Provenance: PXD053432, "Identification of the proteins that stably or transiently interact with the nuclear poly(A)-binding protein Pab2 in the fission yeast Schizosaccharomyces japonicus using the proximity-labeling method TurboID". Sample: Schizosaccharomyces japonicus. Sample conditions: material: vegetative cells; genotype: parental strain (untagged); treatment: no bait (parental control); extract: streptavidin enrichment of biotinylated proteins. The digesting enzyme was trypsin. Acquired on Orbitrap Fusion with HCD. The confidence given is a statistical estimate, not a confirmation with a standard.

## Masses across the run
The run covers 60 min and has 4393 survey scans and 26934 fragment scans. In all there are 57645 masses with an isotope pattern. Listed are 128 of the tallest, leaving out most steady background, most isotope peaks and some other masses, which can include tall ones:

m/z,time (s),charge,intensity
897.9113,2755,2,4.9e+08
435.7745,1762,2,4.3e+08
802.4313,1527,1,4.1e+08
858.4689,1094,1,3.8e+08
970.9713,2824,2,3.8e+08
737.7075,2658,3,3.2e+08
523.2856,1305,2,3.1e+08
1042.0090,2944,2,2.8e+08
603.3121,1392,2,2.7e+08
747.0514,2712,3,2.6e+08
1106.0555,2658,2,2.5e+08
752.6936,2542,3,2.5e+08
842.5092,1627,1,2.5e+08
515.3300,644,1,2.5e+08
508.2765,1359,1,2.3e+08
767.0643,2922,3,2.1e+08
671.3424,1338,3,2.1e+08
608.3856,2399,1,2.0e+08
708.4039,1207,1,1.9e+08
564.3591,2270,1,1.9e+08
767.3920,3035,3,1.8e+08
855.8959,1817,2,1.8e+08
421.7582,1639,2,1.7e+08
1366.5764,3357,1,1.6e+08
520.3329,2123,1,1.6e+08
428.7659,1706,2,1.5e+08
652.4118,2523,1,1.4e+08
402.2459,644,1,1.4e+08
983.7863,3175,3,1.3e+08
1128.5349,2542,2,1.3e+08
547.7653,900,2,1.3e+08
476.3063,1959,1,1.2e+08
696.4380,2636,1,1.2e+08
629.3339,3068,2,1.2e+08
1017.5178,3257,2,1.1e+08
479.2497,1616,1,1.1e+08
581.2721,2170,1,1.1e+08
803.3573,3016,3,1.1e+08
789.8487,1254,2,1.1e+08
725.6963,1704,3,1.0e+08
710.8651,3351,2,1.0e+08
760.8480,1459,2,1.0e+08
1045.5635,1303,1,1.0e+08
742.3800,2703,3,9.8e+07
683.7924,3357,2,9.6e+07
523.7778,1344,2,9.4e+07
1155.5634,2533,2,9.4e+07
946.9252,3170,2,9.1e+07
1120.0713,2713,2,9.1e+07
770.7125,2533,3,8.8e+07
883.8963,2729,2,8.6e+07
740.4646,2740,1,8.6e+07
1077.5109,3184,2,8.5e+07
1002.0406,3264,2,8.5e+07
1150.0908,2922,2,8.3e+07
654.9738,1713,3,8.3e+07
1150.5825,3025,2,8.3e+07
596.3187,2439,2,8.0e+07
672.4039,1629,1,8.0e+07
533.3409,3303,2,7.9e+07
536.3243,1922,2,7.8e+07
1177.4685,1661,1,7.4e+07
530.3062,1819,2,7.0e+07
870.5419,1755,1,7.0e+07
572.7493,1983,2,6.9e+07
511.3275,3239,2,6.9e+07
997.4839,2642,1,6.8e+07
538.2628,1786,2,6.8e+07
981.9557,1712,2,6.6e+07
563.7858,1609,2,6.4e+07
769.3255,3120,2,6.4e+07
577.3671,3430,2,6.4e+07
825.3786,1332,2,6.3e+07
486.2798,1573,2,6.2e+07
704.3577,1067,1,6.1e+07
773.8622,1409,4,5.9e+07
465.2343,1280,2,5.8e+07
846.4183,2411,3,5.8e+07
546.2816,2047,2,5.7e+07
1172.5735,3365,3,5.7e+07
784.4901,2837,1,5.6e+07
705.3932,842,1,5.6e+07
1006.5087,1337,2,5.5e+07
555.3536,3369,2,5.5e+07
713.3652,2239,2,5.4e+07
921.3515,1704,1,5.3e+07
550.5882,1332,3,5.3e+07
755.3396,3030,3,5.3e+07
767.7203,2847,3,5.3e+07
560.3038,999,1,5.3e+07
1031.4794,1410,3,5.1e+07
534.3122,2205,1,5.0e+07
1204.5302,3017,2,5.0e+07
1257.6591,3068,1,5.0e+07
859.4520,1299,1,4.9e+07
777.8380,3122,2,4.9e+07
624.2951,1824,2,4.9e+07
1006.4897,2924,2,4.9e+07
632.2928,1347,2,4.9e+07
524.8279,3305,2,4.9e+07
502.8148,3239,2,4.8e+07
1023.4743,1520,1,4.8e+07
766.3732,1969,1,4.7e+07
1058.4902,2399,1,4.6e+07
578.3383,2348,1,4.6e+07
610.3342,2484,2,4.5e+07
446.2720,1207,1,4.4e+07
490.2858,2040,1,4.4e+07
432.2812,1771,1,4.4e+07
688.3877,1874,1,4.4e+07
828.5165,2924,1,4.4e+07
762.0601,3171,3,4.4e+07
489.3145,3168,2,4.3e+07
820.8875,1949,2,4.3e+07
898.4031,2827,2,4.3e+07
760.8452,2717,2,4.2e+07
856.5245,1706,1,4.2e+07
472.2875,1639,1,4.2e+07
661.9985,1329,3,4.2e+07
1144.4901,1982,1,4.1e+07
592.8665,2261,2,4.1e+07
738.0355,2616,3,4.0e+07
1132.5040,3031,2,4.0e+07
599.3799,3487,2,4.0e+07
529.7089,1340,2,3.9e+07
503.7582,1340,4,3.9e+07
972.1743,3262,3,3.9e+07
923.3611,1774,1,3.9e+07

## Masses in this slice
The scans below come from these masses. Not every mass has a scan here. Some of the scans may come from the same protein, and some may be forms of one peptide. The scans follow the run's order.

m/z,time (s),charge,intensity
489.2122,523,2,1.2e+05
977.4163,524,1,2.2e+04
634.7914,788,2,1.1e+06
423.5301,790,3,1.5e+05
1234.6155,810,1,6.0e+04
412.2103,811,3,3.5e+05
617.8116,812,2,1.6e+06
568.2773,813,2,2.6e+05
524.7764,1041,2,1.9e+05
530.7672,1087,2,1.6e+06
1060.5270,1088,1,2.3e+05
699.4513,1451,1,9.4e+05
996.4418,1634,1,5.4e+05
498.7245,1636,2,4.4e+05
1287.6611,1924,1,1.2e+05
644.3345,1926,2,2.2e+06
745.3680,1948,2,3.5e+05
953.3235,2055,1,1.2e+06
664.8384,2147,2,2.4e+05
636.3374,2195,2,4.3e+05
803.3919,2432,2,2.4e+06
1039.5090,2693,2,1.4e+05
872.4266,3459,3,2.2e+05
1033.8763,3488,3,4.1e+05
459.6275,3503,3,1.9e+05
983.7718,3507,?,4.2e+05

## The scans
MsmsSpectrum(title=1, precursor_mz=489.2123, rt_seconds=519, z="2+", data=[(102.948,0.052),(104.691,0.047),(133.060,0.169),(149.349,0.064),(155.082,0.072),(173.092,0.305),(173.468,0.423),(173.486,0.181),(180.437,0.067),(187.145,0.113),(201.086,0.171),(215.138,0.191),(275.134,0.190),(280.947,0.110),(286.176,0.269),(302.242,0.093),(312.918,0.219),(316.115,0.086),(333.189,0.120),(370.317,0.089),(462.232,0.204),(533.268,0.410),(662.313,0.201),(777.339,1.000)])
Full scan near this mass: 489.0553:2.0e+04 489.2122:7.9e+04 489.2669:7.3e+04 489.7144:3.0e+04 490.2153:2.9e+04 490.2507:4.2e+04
Sequences that fit:
1. AEDEAEASR, probability 99%
Assignments: 777.339: y7, 533.268: y5, 173.092: a2, 462.232: y4, 662.313: y6, 201.086: b2, 333.189: y3, 316.115: b3

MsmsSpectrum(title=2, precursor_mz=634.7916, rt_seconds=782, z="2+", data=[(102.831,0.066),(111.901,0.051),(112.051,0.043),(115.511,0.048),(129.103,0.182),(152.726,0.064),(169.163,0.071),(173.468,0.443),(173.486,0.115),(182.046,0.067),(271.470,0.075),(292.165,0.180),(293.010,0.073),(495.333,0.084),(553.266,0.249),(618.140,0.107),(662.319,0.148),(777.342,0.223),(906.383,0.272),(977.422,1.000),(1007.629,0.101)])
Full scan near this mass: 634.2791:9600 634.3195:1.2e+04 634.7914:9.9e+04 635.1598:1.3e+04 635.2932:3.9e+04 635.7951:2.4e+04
Sequences that fit:
1. YKAEDEAEASR, probability 99%
Assignments: 977.422: y9, 906.383: y8, 553.266: y10^2, 777.342: y7, 292.165: b2, 662.319: y6

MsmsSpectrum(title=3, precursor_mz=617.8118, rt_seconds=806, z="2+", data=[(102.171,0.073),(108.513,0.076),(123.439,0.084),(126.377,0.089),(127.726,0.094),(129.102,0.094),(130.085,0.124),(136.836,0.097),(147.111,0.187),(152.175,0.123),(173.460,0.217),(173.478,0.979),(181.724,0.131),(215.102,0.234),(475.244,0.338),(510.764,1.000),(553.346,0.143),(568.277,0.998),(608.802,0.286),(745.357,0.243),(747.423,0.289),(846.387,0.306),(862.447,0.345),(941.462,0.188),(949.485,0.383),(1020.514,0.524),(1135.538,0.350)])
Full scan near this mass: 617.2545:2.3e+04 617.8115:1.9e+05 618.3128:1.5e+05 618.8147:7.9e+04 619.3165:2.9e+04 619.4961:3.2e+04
Sequences that fit:
1. VDASDKETIEK, probability 99%
Assignments: 510.764: y9^2, 568.277: y10^2, 1020.514: y9, 949.485: y8, 1135.538: y10, 862.447: y7, 475.244: y8^2, 846.387: b8, 747.423: y6, 608.802: prec-H2O^2, 215.102: b2, 941.462: b9-H2O, 147.111: y1, 130.085: y1-NH3, 129.102: y1-H2O

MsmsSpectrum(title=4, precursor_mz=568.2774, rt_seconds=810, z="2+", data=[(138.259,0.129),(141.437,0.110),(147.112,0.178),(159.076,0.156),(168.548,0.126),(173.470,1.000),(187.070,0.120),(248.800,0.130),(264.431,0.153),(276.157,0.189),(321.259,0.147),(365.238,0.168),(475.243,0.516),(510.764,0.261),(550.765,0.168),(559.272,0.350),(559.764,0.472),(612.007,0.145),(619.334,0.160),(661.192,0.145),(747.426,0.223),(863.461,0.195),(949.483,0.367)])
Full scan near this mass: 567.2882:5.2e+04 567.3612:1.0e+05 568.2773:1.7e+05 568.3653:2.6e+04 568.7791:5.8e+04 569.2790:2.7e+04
Compared with scan 3, the neutral mass is about 99.07 Da lighter. The two peak together, so the shorter may have broken off the longer in the ion source. The peaks in common include that scan's y1, y6, y8, y8^2 and y9^2.
Sequences that fit:
1. DASDKETIEK, probability 99%
Assignments: 475.243: y8^2, 559.764: prec-NH3^2, 949.483: y8, 559.272: prec-H2O^2, 510.764: y9^2, 747.426: y6, 276.157: y2, 147.112: y1, 619.334: y5, 159.076: a2, 187.070: b2

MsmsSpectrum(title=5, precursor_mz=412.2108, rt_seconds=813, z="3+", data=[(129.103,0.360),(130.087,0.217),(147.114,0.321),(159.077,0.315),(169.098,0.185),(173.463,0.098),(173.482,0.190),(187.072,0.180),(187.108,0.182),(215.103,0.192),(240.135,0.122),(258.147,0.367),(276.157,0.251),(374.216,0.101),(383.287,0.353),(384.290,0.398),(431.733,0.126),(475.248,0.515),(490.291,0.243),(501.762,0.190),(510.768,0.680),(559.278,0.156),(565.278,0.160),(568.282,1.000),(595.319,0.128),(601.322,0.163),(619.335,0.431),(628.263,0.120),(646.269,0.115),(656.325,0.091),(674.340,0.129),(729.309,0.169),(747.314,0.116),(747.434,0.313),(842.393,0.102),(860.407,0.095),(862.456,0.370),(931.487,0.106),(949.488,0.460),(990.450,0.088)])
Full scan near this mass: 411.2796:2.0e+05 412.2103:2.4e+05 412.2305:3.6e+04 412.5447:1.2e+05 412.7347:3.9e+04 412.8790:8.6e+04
The same neutral mass as scan 3, in a different charge state and at about the same time. The peaks in common include that scan's b2, y1, y6, y7, y8, y8^2, y9^2 and y10^2.
Sequences that fit:
1. VDASDKETIEK, probability 99%
Assignments: 568.282: y10^2, 510.768: y9^2, 475.248: y8^2, 949.488: y8, 619.335: y5, 862.456: y7, 258.147: a3, 129.103: y1-H2O, 147.114: y1, 159.077: internal AS, 747.434: y6, 276.157: y2, 490.291: y4, 130.087: y1-NH3, 215.103: b2, 501.762: y9-H2O^2, 187.108: a2, 187.072: internal DA, 601.322: y5-H2O, 559.278: y10-H2O^2, 431.733: y7^2, 931.487: y8-H2O, 374.216: y6^2

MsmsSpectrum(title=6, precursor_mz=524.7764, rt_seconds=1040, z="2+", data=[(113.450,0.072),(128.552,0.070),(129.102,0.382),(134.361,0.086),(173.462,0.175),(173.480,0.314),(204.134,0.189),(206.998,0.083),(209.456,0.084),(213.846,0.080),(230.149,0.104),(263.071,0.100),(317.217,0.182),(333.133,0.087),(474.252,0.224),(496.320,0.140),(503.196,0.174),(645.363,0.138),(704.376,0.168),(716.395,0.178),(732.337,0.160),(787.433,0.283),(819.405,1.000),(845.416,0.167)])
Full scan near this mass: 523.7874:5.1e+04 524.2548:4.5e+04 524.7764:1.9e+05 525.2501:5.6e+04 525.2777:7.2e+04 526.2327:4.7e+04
Sequences that fit:
1. TKDC[+57.0215]NLLGK, probability 99%
Assignments: 819.405: y7, 129.102: y1-H2O, 474.252: y8^2, 204.134: y2, 317.217: y3, 704.376: y6, 845.416: b7, 732.337: b6, 230.149: b2

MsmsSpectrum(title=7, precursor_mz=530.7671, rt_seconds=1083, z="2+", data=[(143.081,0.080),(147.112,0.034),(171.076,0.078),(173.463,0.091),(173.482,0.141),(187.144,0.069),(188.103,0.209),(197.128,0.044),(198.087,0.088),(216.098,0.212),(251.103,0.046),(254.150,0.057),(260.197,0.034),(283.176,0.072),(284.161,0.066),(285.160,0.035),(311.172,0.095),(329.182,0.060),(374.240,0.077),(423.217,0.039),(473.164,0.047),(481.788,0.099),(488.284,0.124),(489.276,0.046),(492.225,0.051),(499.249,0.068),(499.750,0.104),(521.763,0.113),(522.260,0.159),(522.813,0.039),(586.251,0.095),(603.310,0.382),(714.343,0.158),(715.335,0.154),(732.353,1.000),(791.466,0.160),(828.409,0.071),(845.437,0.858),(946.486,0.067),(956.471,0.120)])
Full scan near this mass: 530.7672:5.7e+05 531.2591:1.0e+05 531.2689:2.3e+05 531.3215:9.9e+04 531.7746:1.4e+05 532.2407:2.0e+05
Sequences that fit:
1. NTLEDNNIK, probability 99%
Assignments: 732.353: y6, 845.437: y7, 603.310: y5, 216.098: b2, 188.103: a2, 522.260: prec-NH3^2, 714.343: y6-H2O, 488.284: y4, 521.763: prec-H2O^2, 311.172: b3-H2O, 198.087: b2-H2O, 374.240: y3, 828.409: y7-NH3, 946.486: y8, 329.182: b3, 473.164: internal EDNN, 423.217: y7^2, 260.197: y2, 147.112: y1

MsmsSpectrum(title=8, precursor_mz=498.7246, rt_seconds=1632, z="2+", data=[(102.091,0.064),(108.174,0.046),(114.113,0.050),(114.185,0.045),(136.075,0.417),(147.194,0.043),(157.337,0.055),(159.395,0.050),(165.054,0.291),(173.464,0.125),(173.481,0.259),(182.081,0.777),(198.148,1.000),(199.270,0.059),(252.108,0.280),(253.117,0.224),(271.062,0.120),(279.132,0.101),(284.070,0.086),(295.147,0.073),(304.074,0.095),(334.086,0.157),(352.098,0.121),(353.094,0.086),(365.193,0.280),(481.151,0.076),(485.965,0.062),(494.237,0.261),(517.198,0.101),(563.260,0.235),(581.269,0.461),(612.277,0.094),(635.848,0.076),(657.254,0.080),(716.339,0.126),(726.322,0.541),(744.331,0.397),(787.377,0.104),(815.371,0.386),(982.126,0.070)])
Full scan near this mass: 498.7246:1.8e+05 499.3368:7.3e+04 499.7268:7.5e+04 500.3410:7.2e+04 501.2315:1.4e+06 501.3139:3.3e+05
Sequences that fit:
1. NHLESYAY, probability 99%
Assignments: 182.081: y1, 726.322: b6-H2O, 581.269: b5, 136.075: Y immonium, 744.331: b6, 815.371: b7, 252.108: b2, 365.193: b3, 494.237: b4, 563.260: b5-H2O, 253.117: y2, 716.339: a6, 787.377: a7

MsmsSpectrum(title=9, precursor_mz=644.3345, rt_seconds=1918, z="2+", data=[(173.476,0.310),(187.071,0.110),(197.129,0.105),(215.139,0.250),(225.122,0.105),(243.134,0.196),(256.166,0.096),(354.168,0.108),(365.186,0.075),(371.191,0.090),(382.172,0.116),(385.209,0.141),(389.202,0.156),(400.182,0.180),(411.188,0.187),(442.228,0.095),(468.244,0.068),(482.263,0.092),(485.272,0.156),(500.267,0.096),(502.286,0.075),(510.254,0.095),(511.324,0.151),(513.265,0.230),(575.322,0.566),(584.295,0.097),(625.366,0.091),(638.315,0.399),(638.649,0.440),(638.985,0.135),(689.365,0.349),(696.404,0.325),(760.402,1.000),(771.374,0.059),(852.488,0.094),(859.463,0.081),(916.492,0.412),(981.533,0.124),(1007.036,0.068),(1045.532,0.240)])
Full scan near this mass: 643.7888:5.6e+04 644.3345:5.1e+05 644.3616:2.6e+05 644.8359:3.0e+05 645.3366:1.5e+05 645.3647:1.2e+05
Sequences that fit:
1. ELEGVANPIM[+15.9949]AK, probability 99%
Assignments: 760.402: y7, 575.322: y5, 916.492: y9, 689.365: y6, 696.404: y7-CH4SO, 215.139: a2, 1045.532: y10, 243.134: b2, 411.188: b4-H2O, 511.324: y5-CH4SO, 981.533: y10-CH4SO, 187.071: internal EG, 354.168: b3-H2O, 225.122: b2-H2O, 510.254: b5-H2O, 852.488: y9-CH4SO, 625.366: y6-CH4SO, 859.463: y8, 365.186: y3

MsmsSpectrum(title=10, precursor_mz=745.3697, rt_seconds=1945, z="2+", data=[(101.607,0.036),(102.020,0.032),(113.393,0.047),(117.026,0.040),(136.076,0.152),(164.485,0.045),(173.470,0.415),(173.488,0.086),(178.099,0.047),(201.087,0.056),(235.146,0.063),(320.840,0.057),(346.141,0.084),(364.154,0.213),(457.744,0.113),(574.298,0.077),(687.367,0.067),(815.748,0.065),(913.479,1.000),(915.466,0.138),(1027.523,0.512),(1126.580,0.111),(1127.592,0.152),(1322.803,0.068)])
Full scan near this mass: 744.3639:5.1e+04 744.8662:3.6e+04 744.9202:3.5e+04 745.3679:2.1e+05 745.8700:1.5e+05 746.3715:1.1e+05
Sequences that fit:
1. EAYVNPELAEQAR, probability 99%
Assignments: 913.479: y8, 1027.523: y9, 364.154: b3, 136.076: Y immonium, 1127.592: y10 iso1, 1126.580: y10, 346.141: b3-H2O, 574.298: y5, 687.367: y6, 201.087: b2

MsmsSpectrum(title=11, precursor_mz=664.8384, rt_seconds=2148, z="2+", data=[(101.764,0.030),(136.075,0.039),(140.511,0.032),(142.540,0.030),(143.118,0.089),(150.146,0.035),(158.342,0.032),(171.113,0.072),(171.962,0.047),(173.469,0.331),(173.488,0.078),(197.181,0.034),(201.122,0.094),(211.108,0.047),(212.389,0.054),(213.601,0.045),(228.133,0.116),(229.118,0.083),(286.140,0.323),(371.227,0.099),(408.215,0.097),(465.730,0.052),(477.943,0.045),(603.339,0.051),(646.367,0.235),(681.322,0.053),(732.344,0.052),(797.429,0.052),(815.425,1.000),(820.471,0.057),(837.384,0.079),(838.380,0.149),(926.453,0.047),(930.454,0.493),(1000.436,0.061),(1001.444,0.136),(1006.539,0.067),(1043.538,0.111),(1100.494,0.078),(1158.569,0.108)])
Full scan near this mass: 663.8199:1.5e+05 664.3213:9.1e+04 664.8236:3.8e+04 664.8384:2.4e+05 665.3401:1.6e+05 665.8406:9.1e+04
Sequences that fit:
1. GLDIDPDNTQLK, probability 90%
Assignments: 815.425: y7, 930.454: y8, 286.140: b3, 1043.538: y9, 1158.569: y10, 371.227: y3-NH3, 408.215: y7^2, 201.122: internal LD-CO, 143.118: a2, 229.118: internal LD, 171.113: b2, 465.730: y8^2

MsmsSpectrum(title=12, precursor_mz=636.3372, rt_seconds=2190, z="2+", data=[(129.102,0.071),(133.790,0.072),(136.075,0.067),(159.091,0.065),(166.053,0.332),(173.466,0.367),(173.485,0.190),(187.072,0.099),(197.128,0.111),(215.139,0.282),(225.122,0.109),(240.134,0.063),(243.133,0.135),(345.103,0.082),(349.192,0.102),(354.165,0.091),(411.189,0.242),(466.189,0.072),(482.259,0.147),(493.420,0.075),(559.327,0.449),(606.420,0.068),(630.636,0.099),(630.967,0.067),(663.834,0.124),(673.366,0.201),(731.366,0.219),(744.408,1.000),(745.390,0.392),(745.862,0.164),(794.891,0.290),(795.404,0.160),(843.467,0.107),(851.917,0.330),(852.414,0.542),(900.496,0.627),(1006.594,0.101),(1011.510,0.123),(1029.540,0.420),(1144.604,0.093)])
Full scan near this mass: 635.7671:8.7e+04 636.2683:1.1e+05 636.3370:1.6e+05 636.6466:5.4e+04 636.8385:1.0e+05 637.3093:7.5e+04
Relative to scan 9, the neutral mass is about 15.99 Da lighter. Shared peaks include that scan's b2. Shifted by that mass: scan 9's y3 to 349.192, y5 to 559.327, y6 to 673.366, y7 to 744.408, y8 to 843.467.
Sequences that fit:
1. ELEGVANPIMAK, probability 99%
Assignments: 744.408: y7, 900.496: y9, 559.327: y5, 1029.540: y10, 215.139: a2, 411.189: b4-H2O, 673.366: y6, 243.133: b2, 225.122: b2-H2O, 843.467: y8, 349.192: y3, 187.072: internal EG, 354.165: b3-H2O, 129.102: y1-H2O

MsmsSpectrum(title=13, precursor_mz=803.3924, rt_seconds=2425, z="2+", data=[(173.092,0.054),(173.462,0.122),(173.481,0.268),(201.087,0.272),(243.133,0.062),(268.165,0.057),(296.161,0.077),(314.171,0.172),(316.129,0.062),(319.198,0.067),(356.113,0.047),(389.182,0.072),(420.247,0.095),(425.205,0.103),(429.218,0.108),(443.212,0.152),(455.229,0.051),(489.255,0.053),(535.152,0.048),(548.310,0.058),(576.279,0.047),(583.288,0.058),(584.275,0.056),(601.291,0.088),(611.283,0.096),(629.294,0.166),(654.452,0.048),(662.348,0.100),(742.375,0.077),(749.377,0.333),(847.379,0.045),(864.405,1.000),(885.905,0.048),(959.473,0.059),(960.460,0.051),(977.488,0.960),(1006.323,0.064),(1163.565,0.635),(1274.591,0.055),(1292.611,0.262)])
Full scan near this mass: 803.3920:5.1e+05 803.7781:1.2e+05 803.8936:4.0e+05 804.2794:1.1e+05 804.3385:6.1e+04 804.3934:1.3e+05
Sequences that fit:
1. EAIEWLDSNQTATK, probability 99%
Assignments: 864.405: y8, 977.488: y9, 1163.565: y10, 749.377: y7, 201.087: b2, 1292.611: y11, 314.171: b3, 629.294: b5, 443.212: b4, 425.205: b4-H2O, 662.348: y6, 611.283: b5-H2O, 420.247: y4, 296.161: b3-H2O, 742.375: b6, 319.198: y3, 316.129: internal EW, 243.133: internal IE, 959.473: y9-H2O, 548.310: y5, 1274.591: y11-H2O, 173.092: a2, 489.255: y9^2, 960.460: y9-NH3, 847.379: y8-NH3

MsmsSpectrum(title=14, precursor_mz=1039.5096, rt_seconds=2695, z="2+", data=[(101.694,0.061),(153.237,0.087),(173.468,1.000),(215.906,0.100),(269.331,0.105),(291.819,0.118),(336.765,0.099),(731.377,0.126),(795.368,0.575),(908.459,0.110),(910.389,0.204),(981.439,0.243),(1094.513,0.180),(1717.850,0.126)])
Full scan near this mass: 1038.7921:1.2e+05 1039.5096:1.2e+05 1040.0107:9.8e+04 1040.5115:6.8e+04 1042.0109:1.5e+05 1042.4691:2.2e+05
Sequences that fit:
1. ISANPETSALLADPEFM[+15.9949]QK, probability 60%
Assignments: 795.368: y6, 981.439: y8, 910.389: y7, 1094.513: y9, 731.377: y6-CH4SO

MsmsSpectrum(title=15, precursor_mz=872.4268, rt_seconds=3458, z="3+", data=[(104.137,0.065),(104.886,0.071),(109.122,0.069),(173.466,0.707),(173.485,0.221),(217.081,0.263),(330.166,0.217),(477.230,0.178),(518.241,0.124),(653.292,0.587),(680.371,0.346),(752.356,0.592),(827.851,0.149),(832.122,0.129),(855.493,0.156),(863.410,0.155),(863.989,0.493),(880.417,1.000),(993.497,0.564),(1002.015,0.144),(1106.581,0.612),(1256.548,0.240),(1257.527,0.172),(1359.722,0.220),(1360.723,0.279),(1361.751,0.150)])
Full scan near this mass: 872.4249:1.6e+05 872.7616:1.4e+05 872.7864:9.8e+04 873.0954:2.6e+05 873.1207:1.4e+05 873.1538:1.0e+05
Sequences that fit:
1. SEIFSTYADNQPGVLIQVYEGER, probability 90%
Assignments: 880.417: y7, 1106.581: y9, 752.356: y6, 653.292: y5, 993.497: y8, 680.371: y12^2, 1360.723: y12 iso1, 217.081: b2, 1256.548: b11, 1359.722: y12, 330.166: b3, 477.230: b4

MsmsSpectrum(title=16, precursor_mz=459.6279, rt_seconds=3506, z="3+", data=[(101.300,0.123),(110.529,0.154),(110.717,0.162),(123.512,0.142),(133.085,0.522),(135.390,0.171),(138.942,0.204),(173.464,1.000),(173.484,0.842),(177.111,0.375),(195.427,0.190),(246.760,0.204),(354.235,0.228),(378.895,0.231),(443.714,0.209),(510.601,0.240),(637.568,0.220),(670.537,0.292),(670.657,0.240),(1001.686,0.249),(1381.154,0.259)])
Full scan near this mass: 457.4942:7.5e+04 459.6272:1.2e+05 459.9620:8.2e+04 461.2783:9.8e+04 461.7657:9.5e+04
Sequences that fit: no confident match

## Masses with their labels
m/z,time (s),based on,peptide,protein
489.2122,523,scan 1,AEDEAEASR,Heat shock protein S (B6JZZ7)
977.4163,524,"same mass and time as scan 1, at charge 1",AEDEAEASR,Heat shock protein S (B6JZZ7)
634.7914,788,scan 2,YKAEDEAEASR,Heat shock protein S (B6JZZ7)
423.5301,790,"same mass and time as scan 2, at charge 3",YKAEDEAEASR,Heat shock protein S (B6JZZ7)
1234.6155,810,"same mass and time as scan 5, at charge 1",VDASDKETIEK,Heat shock protein S (B6JZZ7)
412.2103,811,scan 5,VDASDKETIEK,Heat shock protein S (B6JZZ7)
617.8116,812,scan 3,VDASDKETIEK,Heat shock protein S (B6JZZ7)
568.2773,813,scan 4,DASDKETIEK,Heat shock protein S (B6JZZ7)
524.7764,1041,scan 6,TKDC[+57.0215]NLLGK,Heat shock protein S (B6JZZ7)
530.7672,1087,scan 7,NTLEDNNIK,Heat shock protein S (B6JZZ7)
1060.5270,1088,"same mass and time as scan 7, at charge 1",NTLEDNNIK,Heat shock protein S (B6JZZ7)
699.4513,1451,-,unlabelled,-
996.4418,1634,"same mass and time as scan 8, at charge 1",NHLESYAY,Heat shock protein S (B6JZZ7)
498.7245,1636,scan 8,NHLESYAY,Heat shock protein S (B6JZZ7)
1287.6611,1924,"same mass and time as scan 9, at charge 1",ELEGVANPIM[+15.9949]AK,Heat shock protein S (B6JZZ7)
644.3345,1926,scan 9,ELEGVANPIM[+15.9949]AK,Heat shock protein S (B6JZZ7)
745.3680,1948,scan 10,EAYVNPELAEQAR,sti1
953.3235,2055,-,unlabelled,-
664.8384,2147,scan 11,GLDIDPDNTQLK,sti1
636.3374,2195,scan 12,ELEGVANPIMAK,Heat shock protein S (B6JZZ7)
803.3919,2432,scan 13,EAIEWLDSNQTATK,Heat shock protein S (B6JZZ7)
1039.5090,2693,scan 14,ISANPETSALLADPEFM[+15.9949]QK (uncertain),"sti1, if the peptide is right"
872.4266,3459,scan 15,SEIFSTYADNQPGVLIQVYEGER,Heat shock protein S (B6JZZ7)
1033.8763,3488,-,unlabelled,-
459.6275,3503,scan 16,unlabelled,-
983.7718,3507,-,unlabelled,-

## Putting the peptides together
- Scans 1, 2, 3, 4, 5, 6, 7, 8, 9, 12, 13 and 15: 10 peptides of Heat shock protein S (SJAG_01186, B6JZZ7). These scans cover residues 423-445, 448-456, 523-533, 538-545, 549-557, 560-570, 574-587 and 596-607 of its 643 residues.
- Scans 10 and 11: 2 peptides of Chaperone activator Sti1 (sti1, B6K2R9). These scans cover residues 96-107 and 382-394 of its 582 residues. Scan 14 may belong here too.